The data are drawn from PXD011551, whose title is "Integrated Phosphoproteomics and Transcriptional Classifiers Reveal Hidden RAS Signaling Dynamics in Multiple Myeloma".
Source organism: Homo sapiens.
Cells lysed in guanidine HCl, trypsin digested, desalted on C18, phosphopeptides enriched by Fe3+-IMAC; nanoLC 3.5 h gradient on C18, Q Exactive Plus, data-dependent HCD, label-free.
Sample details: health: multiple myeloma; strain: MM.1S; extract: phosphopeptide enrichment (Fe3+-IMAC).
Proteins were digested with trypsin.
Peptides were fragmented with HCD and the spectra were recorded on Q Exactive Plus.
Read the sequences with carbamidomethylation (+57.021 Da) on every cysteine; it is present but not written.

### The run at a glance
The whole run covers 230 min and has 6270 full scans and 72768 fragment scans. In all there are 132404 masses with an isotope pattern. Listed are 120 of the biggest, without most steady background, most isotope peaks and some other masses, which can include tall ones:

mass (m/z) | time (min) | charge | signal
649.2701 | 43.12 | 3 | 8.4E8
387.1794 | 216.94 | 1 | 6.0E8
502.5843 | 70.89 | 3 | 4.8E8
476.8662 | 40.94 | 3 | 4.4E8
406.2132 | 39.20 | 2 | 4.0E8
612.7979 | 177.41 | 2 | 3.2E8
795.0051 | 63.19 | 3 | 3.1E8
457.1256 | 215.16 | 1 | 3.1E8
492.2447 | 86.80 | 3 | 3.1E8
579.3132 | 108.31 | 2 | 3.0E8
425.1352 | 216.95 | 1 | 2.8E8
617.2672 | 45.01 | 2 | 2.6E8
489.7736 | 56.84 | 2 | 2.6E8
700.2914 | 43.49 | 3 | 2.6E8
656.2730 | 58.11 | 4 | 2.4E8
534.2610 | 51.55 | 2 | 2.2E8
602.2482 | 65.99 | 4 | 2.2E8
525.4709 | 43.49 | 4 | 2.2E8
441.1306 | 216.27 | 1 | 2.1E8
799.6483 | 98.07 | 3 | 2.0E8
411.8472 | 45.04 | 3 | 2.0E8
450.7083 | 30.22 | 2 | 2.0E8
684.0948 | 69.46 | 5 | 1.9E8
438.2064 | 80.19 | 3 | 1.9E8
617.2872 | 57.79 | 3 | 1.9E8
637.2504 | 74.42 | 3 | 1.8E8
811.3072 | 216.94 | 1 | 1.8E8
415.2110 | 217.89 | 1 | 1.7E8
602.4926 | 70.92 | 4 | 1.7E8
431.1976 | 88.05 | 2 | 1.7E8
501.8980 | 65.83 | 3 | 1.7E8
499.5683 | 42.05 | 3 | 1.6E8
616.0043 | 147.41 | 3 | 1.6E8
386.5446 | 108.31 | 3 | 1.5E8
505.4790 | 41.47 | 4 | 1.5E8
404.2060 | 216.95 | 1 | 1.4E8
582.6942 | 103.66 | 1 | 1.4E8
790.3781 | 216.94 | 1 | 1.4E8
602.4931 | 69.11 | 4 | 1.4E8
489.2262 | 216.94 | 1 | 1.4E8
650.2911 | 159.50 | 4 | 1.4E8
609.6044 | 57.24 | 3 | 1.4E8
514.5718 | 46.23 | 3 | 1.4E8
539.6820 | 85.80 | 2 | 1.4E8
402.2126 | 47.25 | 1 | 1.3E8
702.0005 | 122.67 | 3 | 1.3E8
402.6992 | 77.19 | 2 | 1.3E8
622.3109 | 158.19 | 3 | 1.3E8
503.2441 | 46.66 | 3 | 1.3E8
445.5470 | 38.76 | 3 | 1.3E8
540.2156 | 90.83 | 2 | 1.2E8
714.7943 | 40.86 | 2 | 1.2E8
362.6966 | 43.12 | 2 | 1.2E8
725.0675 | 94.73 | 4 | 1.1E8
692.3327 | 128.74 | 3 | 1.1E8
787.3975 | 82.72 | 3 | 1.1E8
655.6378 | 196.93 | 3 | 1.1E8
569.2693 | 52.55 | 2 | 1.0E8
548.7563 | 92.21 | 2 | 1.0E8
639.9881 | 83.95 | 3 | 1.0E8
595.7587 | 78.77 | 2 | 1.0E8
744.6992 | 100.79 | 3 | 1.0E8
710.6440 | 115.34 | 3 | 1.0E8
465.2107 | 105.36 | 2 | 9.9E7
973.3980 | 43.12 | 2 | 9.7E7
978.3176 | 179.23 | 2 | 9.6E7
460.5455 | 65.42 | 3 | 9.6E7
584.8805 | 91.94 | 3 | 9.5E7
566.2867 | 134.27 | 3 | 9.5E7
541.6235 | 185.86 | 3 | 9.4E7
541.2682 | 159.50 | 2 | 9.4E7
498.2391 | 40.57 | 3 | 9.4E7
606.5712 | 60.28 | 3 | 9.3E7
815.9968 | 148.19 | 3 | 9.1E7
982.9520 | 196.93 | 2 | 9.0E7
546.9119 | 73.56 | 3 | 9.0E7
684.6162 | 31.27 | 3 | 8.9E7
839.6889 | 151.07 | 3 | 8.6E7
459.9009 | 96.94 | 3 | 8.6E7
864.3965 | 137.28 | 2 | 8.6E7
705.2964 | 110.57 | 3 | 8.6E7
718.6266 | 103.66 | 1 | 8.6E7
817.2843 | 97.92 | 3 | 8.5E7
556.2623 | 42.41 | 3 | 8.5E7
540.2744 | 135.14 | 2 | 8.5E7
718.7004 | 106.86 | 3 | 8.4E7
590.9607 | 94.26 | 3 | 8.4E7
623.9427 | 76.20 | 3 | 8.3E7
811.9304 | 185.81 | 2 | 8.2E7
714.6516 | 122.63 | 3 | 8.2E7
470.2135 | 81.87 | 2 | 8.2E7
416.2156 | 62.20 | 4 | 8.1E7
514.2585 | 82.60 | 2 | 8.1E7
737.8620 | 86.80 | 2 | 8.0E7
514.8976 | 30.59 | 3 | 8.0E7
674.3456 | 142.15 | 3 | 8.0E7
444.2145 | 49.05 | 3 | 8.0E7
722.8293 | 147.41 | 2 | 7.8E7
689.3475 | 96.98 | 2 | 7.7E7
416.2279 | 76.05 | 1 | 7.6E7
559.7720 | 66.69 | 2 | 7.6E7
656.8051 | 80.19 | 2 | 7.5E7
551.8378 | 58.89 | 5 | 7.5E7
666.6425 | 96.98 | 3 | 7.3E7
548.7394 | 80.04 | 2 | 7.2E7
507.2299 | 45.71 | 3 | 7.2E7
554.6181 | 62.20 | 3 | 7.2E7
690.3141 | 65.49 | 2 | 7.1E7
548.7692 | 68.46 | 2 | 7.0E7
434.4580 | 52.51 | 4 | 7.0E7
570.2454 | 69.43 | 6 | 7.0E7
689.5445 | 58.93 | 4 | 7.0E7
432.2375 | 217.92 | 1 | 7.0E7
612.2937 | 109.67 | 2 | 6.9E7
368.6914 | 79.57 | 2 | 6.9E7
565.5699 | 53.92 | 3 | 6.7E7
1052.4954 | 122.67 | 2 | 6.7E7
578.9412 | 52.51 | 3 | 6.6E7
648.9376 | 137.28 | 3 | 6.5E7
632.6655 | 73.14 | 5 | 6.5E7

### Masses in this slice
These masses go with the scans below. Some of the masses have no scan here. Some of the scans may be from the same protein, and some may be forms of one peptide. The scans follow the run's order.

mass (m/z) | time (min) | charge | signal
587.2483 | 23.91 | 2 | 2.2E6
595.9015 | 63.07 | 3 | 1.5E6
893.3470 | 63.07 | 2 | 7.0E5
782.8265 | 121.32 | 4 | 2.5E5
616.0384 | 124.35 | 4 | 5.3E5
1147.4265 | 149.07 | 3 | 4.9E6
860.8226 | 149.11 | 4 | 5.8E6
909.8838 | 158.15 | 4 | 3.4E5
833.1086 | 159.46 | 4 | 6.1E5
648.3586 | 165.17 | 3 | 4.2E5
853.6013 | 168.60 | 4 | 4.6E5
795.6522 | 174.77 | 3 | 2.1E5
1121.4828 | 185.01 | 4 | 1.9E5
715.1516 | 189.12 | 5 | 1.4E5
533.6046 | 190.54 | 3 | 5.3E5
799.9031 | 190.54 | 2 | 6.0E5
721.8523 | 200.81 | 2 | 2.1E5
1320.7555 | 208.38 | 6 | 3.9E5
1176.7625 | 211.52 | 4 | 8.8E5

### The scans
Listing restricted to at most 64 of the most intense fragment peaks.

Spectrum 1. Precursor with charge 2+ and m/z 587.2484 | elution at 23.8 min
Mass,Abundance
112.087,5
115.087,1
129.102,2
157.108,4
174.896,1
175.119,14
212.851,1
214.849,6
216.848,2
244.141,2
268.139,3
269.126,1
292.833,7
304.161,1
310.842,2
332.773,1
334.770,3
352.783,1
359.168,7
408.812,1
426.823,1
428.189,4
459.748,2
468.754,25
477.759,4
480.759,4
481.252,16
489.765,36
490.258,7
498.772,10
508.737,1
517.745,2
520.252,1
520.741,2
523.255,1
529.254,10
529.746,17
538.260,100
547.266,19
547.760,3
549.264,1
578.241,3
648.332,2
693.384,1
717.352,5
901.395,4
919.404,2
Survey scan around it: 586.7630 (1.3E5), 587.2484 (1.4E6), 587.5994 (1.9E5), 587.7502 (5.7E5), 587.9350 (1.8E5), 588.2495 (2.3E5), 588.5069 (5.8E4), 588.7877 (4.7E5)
Suggested sequence: RSDS[Phospho]VSASER (99%)
Peak annotations:
imm(R-NH3) 112.087
y1-H2O 157.108
y1 175.119
b2 244.141
y2 304.161
b3 359.168
b4-H3PO4 428.189
prec-H3PO4++ 538.260
y5 549.264
prec-H2O++ 578.241
y6 648.332
y7-H3PO4 717.352
b9-H3PO4 901.395
y9-H3PO4 919.404

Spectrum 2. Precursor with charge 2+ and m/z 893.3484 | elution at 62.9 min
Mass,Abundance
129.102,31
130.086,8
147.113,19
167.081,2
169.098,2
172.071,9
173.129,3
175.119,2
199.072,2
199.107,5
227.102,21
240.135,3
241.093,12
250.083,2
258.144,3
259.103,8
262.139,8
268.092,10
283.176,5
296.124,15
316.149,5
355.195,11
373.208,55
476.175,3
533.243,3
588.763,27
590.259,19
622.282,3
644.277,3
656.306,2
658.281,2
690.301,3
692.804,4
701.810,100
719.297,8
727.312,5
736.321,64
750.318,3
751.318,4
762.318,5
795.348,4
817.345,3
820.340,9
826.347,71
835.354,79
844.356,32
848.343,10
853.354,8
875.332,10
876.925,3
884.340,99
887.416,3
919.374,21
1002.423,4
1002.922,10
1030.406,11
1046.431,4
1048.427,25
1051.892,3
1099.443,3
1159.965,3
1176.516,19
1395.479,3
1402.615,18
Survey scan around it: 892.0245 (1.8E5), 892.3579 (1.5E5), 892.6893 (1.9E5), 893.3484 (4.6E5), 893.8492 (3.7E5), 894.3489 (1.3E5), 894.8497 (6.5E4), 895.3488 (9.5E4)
Suggested sequence: ESS[Phospho]PEKEAEEGCPEK (98%)
Peak annotations:
y1-H2O 129.102
y1-NH3 130.086
y1 147.113
b2-H2O 199.072
PE-CO internal 199.107
PE internal 227.102
y2-H2O 258.144
y3-H2O 355.195
y3 373.208
y4 533.243
y10++ 588.763
y5 590.259
y11-H2O++ 644.277
y12-H2O++ 692.804
y12++ 701.810
y6 719.297
y13-H3PO4++ 736.321
prec-H3PO4++ 844.356
y7 848.343
prec-H2O++ 884.340
y8 919.374
y9-H2O 1030.406
y9 1048.427
y10 1176.516
b12-H2O 1395.479
y12 1402.615

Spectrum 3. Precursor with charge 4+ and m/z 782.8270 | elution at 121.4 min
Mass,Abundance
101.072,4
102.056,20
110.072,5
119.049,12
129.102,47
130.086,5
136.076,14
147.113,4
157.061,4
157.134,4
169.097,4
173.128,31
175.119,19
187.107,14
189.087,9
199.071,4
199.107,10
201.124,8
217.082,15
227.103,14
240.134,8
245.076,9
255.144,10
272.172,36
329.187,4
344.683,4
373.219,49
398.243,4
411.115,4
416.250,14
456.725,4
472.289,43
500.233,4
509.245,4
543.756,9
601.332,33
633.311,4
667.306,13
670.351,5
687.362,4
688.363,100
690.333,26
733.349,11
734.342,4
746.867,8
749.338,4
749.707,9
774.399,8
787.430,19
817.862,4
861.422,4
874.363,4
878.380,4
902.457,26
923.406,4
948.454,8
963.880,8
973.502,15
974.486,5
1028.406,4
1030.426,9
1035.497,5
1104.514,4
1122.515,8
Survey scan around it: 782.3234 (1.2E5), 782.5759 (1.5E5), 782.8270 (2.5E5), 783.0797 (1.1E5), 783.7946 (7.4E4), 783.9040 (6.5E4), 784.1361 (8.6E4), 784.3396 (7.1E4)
Suggested sequence: KVTSPSSSSSSSSSDSES[Phospho]DDEADVSEVTPR picked at isotope +2 (25%); else KVTSPSSSSSSSSSDS[Phospho]ESDDEADVSEVTPR picked at isotope +2 (20%); else KVTSPSSSSSSSSS[Phospho]DSESDDEADVSEVTPR picked at isotope +2 (20%); else KVTSPSSSSSSSS[Phospho]SDSESDDEADVSEVTPR picked at isotope +2 (15%)
Peak annotations (best match):
imm(E) 102.056
VS-H2O internal 169.097
VT-CO internal 173.128
y1 175.119
VS internal 187.107
TS internal 189.087
SE-H2O internal 199.071
TP internal 199.107
VT internal 201.124
SE internal 217.082
DE internal 245.076
y2-NH3 255.144
y2 272.172
y6++ 344.683
y3 373.219
b4-H2O 398.243
b4 416.250
y4 472.289
b11-H2O++ 509.245
y5 601.332
b7-NH3 670.351
b7 687.362
y6 688.363
b8 774.399
y7 787.430
b9 861.422
y8 902.457
b10 948.454
b20-H3PO4++ 963.880
y9 973.502
b21-H3PO4++ 1028.406
b11 1035.497
b12-H2O 1104.514
b12 1122.515

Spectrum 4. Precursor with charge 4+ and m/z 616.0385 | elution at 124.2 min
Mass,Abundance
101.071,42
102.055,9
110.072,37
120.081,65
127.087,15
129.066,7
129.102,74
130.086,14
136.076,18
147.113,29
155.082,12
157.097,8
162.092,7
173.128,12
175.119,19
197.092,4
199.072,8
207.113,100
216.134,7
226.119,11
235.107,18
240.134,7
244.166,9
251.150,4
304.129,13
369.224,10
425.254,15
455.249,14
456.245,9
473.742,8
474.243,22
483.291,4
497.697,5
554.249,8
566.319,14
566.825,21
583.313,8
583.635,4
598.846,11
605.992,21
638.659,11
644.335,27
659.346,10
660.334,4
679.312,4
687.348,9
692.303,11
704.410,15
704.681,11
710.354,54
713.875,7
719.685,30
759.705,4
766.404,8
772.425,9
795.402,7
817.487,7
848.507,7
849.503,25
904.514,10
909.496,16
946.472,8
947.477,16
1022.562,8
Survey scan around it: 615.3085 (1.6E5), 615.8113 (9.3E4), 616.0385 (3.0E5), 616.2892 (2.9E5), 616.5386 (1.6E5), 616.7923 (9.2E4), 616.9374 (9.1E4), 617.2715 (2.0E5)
Suggested sequence: SFS[Phospho]EN[Deamidated]GDRSQHLLHLQQQQK (80%)
Peak annotations:
imm(Q) 101.071
imm(E) 102.055
imm(H) 110.072
imm(F) 120.081
y1-H2O 129.102
y1-NH3 130.086
y1 147.113
a2 207.113
b2 235.107
b3-H3PO4 304.129
y7++ 455.249
y15+++ 605.992
y16+++ 644.335
y5 659.346
y17+++ 687.348
y6 772.425
y7 909.496
y8 1022.562

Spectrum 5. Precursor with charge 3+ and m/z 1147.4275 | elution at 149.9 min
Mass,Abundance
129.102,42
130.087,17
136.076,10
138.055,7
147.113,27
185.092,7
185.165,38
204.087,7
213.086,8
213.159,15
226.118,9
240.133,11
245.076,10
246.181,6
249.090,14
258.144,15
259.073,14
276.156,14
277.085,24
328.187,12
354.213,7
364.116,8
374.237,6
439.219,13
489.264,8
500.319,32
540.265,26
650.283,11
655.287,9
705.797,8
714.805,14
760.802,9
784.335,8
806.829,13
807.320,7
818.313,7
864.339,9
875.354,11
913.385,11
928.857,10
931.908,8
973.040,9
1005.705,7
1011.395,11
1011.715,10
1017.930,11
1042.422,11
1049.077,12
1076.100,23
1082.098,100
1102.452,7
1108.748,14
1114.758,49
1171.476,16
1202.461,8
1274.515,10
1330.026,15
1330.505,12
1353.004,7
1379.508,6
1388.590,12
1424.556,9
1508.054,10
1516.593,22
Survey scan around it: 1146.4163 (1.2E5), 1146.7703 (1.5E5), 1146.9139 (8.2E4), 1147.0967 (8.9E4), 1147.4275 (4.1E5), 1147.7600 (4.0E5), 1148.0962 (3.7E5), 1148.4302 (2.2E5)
Suggested sequence: VLDEEGS[Phospho]EREFDEDS[Phospho]DEKEEEEDTYEK (99%)
Peak annotations:
y1-H2O 129.102
y1-NH3 130.087
imm(Y) 136.076
y1 147.113
a2 185.165
b2 213.159
DE internal 245.076
y2-H2O 258.144
y2 276.156
b3 328.187
y3 439.219
y4 540.265
y10++ 650.283
y5 655.287
y11-H2O++ 705.797
y11++ 714.805
y6 784.335
y13-H3PO4++ 806.829
y14-H3PO4++ 864.339
y7 913.385
y15-H3PO4++ 928.857
y8 1042.422
prec-H3PO4+++ 1114.758
b12-H3PO4 1388.590
y24-H3PO4++ 1508.054

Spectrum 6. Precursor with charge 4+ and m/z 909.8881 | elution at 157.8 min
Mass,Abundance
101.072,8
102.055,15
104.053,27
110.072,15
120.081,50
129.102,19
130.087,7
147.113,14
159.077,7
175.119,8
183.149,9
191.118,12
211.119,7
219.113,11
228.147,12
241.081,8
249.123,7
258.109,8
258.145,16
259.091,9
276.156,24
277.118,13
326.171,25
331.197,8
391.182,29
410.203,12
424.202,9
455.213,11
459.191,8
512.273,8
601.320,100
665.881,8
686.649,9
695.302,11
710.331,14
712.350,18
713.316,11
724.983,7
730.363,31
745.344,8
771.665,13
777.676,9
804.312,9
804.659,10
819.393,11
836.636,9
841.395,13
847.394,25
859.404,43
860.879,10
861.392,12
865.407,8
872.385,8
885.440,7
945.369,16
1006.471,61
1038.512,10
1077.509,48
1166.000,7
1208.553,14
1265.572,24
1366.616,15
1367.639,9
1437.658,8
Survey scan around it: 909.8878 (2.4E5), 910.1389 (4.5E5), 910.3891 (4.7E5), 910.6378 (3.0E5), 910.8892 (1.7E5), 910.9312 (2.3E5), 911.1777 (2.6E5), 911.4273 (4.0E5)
Suggested sequence: ARHFS[Phospho]EHPSTS[Phospho]KMNAQETATGMAFEEPIDEK (40%); else ARHFS[Phospho]EHPS[Phospho]TSKMNAQETATGMAFEEPIDEK (40%); else ARHFS[Phospho]EHPST[Phospho]SKMNAQETATGMAFEEPIDEK (15%)
Peak annotations (best match):
imm(Q) 101.072
imm(E) 102.055
imm(M) 104.053
imm(H) 110.072
imm(F) 120.081
y1-H2O 129.102
y1-NH3 130.087
y1 147.113
TG internal 159.077
AF-CO internal 191.118
b2-NH3 211.119
AF internal 219.113
b2 228.147
EE-H2O internal 241.081
FE-CO internal 249.123
QE internal 258.109
y2-H2O 258.145
EE internal 259.091
y2 276.156
FE internal 277.118
PID internal 326.171
y3 391.182
b7-H3PO4++ 424.202
EPID internal 455.213
b4 512.273
y5 601.320
b6-H3PO4 710.331
y6-H2O 712.350
y6 730.363
y7-H2O 841.395
b7-H3PO4 847.394
y7 859.404
b7 945.369
y8 1006.471
y9 1077.509
b21-H3PO4++ 1166.000
y10 1208.553
y11 1265.572
y12 1366.616
y13 1437.658

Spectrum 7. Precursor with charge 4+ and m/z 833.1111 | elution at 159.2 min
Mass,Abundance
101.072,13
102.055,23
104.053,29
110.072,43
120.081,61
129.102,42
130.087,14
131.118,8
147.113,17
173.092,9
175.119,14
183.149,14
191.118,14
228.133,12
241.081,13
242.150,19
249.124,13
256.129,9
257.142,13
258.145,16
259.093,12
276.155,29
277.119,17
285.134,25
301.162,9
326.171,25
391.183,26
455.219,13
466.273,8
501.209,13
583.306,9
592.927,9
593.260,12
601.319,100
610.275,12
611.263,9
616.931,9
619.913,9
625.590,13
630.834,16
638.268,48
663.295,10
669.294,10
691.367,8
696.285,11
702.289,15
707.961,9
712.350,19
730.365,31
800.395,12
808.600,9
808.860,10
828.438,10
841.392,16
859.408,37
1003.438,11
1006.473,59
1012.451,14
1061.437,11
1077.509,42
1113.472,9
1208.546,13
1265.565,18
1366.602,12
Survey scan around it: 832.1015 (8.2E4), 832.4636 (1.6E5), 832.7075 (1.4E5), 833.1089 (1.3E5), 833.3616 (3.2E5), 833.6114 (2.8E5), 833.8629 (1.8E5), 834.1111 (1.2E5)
Suggested sequence: HFSEHPS[Phospho]TSKMNAQETATGMAFEEPIDEK (40%); else HFSEHPSTS[Phospho]KMNAQETATGMAFEEPIDEK (30%); else HFSEHPST[Phospho]SKMNAQETATGMAFEEPIDEK (15%); else HFSEHPSTSKMNAQET[Phospho]ATGMAFEEPIDEK (15%)
Peak annotations (best match):
imm(Q) 101.072
imm(E) 102.055
imm(M) 104.053
imm(H) 110.072
imm(F) 120.081
y1-H2O 129.102
y1-NH3 130.087
y1 147.113
TA internal 173.092
EE-H2O internal 241.081
FE-CO internal 249.124
a2 257.142
y2-H2O 258.145
EE internal 259.093
y2 276.155
FE internal 277.119
b2 285.134
y5++ 301.162
PID internal 326.171
y3 391.183
b4 501.209
y5-H2O 583.306
y5 601.319
a5 610.275
b5 638.268
b19+++ 707.961
y6-H2O 712.350
y6 730.365
y7-H2O 841.392
y7 859.408
y8 1006.473
b19-H3PO4++ 1012.451
b19++ 1061.437
y9 1077.509
y10 1208.546
y11 1265.565

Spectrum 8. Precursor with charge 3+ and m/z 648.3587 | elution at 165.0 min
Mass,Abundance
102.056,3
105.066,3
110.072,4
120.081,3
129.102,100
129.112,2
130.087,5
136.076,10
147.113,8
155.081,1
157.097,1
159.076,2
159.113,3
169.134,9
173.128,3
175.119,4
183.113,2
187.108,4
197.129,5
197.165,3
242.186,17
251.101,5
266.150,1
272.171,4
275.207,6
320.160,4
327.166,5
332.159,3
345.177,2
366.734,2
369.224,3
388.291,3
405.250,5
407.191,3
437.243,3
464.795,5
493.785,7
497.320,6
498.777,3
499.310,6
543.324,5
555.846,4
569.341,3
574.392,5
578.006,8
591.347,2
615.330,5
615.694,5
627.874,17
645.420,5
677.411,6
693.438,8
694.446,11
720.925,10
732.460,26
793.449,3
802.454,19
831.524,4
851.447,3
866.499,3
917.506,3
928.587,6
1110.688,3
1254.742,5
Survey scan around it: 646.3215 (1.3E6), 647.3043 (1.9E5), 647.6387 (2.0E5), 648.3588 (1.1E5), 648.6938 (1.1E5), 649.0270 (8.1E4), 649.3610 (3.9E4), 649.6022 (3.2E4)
Suggested sequence: IKYSVGSLS[Phospho]PVSASVLKK (99%)
Peak annotations:
y1-H2O 129.102
y1-NH3 130.087
imm(Y) 136.076
y1 147.113
VG internal 157.097
SA internal 159.076
SV-CO internal 159.113
PV-CO internal 169.134
SV internal 187.108
PV internal 197.129
b2 242.186
YS internal 251.101
y2 275.207
VSAS internal 345.177
y7++ 366.734
y3 388.291
b3 405.250
YSVG internal 407.191
y9++ 464.795
y10-H3PO4++ 499.310
y11-H3PO4++ 555.846
y5 574.392
b5 591.347
prec-H3PO4+++ 615.694
y13-H3PO4++ 627.874
y14-H3PO4++ 677.411
y15-H3PO4++ 720.925
y7 732.460
y16-H3PO4++ 802.454
y8 831.524
y16++ 851.447
y17-H3PO4++ 866.499
b9-H3PO4 917.506
y9 928.587
y11-H3PO4 1110.688
y13-H3PO4 1254.742

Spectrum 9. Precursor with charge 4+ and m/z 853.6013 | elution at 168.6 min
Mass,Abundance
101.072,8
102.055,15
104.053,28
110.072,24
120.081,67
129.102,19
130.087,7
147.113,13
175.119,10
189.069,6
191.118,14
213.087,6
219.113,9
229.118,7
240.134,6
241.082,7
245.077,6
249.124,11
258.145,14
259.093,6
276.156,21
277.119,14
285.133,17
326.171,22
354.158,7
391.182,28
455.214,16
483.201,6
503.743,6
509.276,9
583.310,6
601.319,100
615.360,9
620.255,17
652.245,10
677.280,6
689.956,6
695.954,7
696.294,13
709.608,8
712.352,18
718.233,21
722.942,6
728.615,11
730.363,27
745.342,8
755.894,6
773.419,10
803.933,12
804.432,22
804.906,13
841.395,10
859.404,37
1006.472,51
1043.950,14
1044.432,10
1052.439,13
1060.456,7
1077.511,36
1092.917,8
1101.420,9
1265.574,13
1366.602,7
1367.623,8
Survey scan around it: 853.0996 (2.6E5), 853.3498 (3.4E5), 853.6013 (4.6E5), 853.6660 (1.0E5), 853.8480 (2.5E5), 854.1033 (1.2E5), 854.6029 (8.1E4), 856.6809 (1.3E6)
Suggested sequence: HFS[Phospho]EHPS[Phospho]TSKMNAQETATGMAFEEPIDEK picked at isotope +2 (40%); else HFS[Phospho]EHPSTS[Phospho]KMNAQETATGMAFEEPIDEK picked at isotope +2 (30%); else HFS[Phospho]EHPST[Phospho]SKMNAQETATGMAFEEPIDEK picked at isotope +2 (15%); else HFS[Phospho]EHPSTSKMNAQET[Phospho]ATGMAFEEPIDEK picked at isotope +2 (10%)
Peak annotations (best match):
imm(Q) 101.072
imm(E) 102.055
imm(M) 104.053
imm(H) 110.072
imm(F) 120.081
y1-H2O 129.102
y1-NH3 130.087
y1 147.113
GM internal 189.069
AF-CO internal 191.118
AF internal 219.113
ID internal 229.118
EE-H2O internal 241.082
DE internal 245.077
FE-CO internal 249.124
y2-H2O 258.145
EE internal 259.093
y2 276.156
FE internal 277.119
b2 285.133
PID internal 326.171
b3-H3PO4 354.158
y3 391.182
EPID internal 455.214
b4-H3PO4 483.201
y8++ 503.743
y5-H2O 583.310
y5 601.319
b5-H3PO4 620.255
y6-H2O 712.352
b5 718.233
y6 730.363
y7-H2O 841.395
y7 859.404
y8 1006.472
b19-H3PO4++ 1052.439
y9 1077.511
b19-NH3++ 1092.917
b19++ 1101.420
y11 1265.574

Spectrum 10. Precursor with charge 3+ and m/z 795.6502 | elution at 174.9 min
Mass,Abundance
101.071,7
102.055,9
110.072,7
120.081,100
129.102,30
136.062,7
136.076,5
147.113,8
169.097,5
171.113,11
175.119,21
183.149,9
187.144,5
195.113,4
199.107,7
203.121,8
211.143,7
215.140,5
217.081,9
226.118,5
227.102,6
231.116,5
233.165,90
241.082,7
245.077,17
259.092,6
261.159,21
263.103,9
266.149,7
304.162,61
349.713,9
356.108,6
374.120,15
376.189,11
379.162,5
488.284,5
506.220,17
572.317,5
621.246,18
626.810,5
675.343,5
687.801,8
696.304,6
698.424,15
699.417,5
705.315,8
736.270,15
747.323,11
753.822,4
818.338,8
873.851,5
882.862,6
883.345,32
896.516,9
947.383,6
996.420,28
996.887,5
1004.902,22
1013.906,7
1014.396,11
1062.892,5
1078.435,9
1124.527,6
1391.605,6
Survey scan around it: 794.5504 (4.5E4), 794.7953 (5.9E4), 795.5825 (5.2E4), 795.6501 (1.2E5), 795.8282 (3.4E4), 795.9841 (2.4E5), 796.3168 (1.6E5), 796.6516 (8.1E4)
Suggested sequence: LFDEEEDSS[Phospho]EKLFDDSDER (50%); else LFDEEEDS[Phospho]SEKLFDDSDER (50%)
Peak annotations (best match):
imm(E) 102.055
imm(F) 120.081
y1 175.119
DE-CO internal 217.081
a2 233.165
EE-H2O internal 241.082
DE internal 245.077
EE internal 259.092
b2 261.159
FD internal 263.103
y2 304.162
DEE-H2O internal 356.108
DEE internal 374.120
b3 376.189
y4 506.220
y5 621.246
y12-H3PO4++ 705.315
y6 736.270
b14-H2O++ 873.851
y7 883.345
y8 996.420
y17-H3PO4++ 1013.906
y17++ 1062.892
y9 1124.527

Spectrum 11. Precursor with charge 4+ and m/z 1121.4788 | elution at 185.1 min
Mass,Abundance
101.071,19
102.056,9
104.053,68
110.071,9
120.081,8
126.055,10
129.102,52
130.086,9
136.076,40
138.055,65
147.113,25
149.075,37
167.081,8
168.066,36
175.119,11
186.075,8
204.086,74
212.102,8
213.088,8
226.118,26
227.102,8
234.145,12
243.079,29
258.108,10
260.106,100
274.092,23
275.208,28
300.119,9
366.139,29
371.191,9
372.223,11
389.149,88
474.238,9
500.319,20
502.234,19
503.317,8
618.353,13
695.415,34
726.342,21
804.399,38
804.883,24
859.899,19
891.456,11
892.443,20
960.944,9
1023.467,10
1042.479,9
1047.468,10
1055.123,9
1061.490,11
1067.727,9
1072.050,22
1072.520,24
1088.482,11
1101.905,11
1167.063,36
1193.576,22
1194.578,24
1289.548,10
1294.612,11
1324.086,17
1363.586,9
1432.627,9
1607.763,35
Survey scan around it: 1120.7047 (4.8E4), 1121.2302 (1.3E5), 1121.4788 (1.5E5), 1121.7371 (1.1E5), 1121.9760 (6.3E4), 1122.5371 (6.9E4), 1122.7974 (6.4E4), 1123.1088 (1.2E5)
Suggested sequence: MQELYGDGKDGDT[Phospho]QTDAGGEPDSLGQQPTDTPYEWDLDKK picked at isotope +2 (30%); else MQELY[Phospho]GDGKDGDTQTDAGGEPDSLGQQPTDTPYEWDLDKK picked at isotope +2 (30%); else MQELYGDGKDGDTQT[Phospho]DAGGEPDSLGQQPTDTPYEWDLDKK picked at isotope +2 (20%)
Peak annotations (best match):
imm(Q) 101.071
imm(E) 102.056
imm(M) 104.053
y1-H2O 129.102
y1-NH3 130.086
imm(Y) 136.076
y1 147.113
PD internal 213.088
QP internal 226.118
EP internal 227.102
b2-NH3 243.079
QE internal 258.108
b2 260.106
y2 275.208
PDS internal 300.119
QEL internal 371.191
y3-H2O 372.223
b3 389.149
a4 474.238
b4 502.234
y4 503.317
y5 618.353
y13++ 804.399
y14-NH3++ 859.899
y16++ 960.944
y20++ 1167.063
y9 1193.576
y9 M+1 1194.578
y10 1294.612
y24++ 1324.086
y13 1607.763

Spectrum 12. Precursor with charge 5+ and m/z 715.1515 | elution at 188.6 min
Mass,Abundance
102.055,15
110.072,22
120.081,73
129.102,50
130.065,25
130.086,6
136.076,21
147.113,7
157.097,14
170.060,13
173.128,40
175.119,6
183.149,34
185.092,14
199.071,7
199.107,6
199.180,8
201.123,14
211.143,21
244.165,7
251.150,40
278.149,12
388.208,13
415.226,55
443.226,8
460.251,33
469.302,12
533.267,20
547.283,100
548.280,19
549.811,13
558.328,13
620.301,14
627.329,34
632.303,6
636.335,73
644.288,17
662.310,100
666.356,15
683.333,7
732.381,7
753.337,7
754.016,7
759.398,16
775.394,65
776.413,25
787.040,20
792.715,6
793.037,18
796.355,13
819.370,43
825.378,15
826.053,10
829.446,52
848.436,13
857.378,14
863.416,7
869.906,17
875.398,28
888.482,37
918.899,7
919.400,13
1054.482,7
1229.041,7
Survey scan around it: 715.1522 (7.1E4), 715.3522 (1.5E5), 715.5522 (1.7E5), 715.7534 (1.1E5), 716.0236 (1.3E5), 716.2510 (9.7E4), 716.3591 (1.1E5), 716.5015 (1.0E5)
Suggested sequence: LHHS[Phospho]LSFSGFPSGHHQPPGGLESPLLLDSPTSR (30%); else LHHSLS[Phospho]FSGFPSGHHQPPGGLESPLLLDSPTSR (30%); else LHHSLSFS[Phospho]GFPSGHHQPPGGLESPLLLDSPTSR (20%); else LHHSLSFSGFPS[Phospho]GHHQPPGGLESPLLLDSPTSR (5%)
Peak annotations (best match):
imm(E) 102.055
imm(H) 110.072
imm(F) 120.081
PS-CO internal 157.097
LS-CO internal 173.128
y1 175.119
PL-CO internal 183.149
PS internal 185.092
PT internal 199.107
LS internal 201.123
PL internal 211.143
b2 251.150
b3 388.208
y4-NH3 443.226
y4 460.251
y5 547.283
y10++ 549.811
PSGHHQ internal 644.288
y6 662.310
y21+++ 732.381
y7 775.394
b22+++ 796.355
b23+++ 825.378
b16-H3PO4++ 869.906
y8 888.482
b16++ 918.899
b16++ M+1 919.400
b23-NH3++ 1229.041

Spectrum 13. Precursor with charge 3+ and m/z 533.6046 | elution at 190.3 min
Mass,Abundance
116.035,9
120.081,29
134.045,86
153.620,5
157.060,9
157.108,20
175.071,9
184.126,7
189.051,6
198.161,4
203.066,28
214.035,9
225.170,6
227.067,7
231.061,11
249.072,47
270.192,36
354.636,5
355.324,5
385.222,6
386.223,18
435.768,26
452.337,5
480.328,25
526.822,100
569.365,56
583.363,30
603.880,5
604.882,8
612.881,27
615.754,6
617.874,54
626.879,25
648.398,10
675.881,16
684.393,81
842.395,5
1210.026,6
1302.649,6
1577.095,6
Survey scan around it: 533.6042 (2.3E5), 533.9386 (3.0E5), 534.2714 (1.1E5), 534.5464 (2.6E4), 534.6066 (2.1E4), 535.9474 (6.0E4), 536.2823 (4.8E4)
Suggested sequence: RLPIFSRLS[Phospho]ISDD (95%)
Peak annotations:
y1-H2O 116.035
imm(F) 120.081
y1 134.045
SD-CO internal 175.071
b3++ 184.126
SD internal 203.066
y2-H2O 231.061
y2 249.072
b2 270.192
b7++ 435.768
a4 452.337
b4 480.328
b9-H3PO4++ 526.822
b10-H3PO4++ 583.363
b11-H3PO4++ 626.879
b12-H3PO4++ 684.393

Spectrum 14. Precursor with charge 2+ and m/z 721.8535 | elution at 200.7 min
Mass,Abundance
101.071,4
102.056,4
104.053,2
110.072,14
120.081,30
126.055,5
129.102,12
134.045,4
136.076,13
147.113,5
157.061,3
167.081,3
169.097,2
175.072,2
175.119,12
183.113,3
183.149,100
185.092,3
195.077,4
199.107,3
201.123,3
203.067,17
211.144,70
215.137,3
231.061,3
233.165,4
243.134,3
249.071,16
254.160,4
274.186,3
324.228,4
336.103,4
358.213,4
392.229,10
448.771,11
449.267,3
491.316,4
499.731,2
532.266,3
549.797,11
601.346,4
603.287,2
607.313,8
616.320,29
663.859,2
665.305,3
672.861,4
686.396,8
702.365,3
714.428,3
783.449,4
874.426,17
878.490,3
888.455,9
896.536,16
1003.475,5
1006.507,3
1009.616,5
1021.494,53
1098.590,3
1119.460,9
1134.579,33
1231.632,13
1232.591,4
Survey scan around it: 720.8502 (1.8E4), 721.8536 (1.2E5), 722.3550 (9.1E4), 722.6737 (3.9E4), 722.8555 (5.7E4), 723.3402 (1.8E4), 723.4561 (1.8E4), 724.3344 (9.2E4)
Against scan 13, the neutral mass is about 156.10 Da lighter. Shared peaks include scan 13's y1 and y2. Moved by the same mass: that scan's b4 to 324.228 (b3 here).
Suggested sequence: LPIFSRLS[Phospho]ISDD (98%)
Peak annotations:
imm(F) 120.081
y1 134.045
SD-CO internal 175.072
IS-H2O internal 183.113
a2 183.149
IS internal 201.123
SD internal 203.067
b2 211.144
y2-H2O 231.061
y2 249.071
b3 324.228
y3 336.103
PIF internal 358.213
b8-H3PO4++ 448.771
PIFSR internal 601.346
y11-H3PO4++ 616.320
y11++ 665.305
prec-H3PO4++ 672.861
b6 714.428
y8-H3PO4 874.426
b8-H3PO4 896.536
b9-H3PO4 1009.616
y9-H3PO4 1021.494
y9 1119.460
y10-H3PO4 1134.579
y11-H3PO4 1231.632

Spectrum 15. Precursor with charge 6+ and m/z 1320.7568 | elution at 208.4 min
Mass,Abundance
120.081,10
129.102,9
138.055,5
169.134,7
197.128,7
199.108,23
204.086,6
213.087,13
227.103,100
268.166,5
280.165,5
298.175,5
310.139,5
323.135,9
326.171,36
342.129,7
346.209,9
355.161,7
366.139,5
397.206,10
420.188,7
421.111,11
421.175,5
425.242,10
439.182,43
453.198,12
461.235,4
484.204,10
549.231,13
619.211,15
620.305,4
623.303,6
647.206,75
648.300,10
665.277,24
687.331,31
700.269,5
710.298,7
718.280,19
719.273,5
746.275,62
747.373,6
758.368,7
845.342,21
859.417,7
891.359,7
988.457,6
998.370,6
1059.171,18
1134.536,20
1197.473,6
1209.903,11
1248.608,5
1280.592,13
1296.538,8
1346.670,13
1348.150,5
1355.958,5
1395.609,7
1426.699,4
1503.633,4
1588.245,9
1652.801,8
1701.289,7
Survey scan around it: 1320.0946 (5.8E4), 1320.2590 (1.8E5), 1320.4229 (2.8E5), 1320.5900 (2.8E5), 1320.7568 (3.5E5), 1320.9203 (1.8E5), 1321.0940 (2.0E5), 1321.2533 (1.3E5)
Suggested sequence: no peptide assigned

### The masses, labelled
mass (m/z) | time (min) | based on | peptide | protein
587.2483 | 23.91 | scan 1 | RSDS[Phospho]VSASER | HTATSF1
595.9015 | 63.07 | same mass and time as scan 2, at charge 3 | ESS[Phospho]PEKEAEEGCPEK | HTATSF1
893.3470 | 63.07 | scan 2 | ESS[Phospho]PEKEAEEGCPEK | HTATSF1
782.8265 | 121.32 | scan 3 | KVTSPSSSSSSSSSDSES[Phospho]DDEADVSEVTPR picked at isotope +2 (site uncertain) | NDUFV3
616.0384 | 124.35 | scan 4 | SFS[Phospho]EN[Deamidated]GDRSQHLLHLQQQQK (uncertain) | ZFP36L2, if the peptide is right
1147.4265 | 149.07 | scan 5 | VLDEEGS[Phospho]EREFDEDS[Phospho]DEKEEEEDTYEK | HTATSF1
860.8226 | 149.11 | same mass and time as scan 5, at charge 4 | VLDEEGS[Phospho]EREFDEDS[Phospho]DEKEEEEDTYEK | HTATSF1
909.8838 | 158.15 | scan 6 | ARHFS[Phospho]EHPSTS[Phospho]KMNAQETATGMAFEEPIDEK (site uncertain) | HTATSF1
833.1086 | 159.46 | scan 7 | HFSEHPS[Phospho]TSKMNAQETATGMAFEEPIDEK (site uncertain) | HTATSF1
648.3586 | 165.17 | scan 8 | IKYSVGSLS[Phospho]PVSASVLKK | DBF4
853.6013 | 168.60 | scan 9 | HFS[Phospho]EHPS[Phospho]TSKMNAQETATGMAFEEPIDEK picked at isotope +2 (site uncertain) | HTATSF1
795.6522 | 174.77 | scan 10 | LFDEEEDSS[Phospho]EKLFDDSDER (site uncertain) | HTATSF1
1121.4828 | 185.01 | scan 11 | MQELYGDGKDGDT[Phospho]QTDAGGEPDSLGQQPTDTPYEWDLDKK picked at isotope +2 (only a guess) | HTATSF1, if the peptide is right
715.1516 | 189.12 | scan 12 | LHHS[Phospho]LSFSGFPSGHHQPPGGLESPLLLDSPTSR (site uncertain) | ZFP36L2
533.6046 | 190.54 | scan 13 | RLPIFSRLS[Phospho]ISDD | ZFP36L2 (or a close relative)
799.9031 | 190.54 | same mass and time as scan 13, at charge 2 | RLPIFSRLS[Phospho]ISDD | ZFP36L2 (or a close relative)
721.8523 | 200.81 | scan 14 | LPIFSRLS[Phospho]ISDD | ZFP36L2 (or a close relative)
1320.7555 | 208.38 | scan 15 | unassigned | -
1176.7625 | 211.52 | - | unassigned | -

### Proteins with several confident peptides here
- Scans 1, 2, 5, 6, 7, 9 and 10: 6 peptides of 17S U2 SnRNP complex component HTATSF1 (HTATSF1, O43719). These scans cover residues 384-393, 399-429, 451-465, 610-636 and 706-724 of its 755 residues. Scan 11 may belong here too.
- Scans 12, 13 and 14: 3 peptides of mRNA decay activator protein ZFP36L2 (ZFP36L2, P47974). These scans cover residues 254-286 and 482-494 of its 494 residues. 2 of the peptides could also come from a close relative. Scan 4 may belong here too.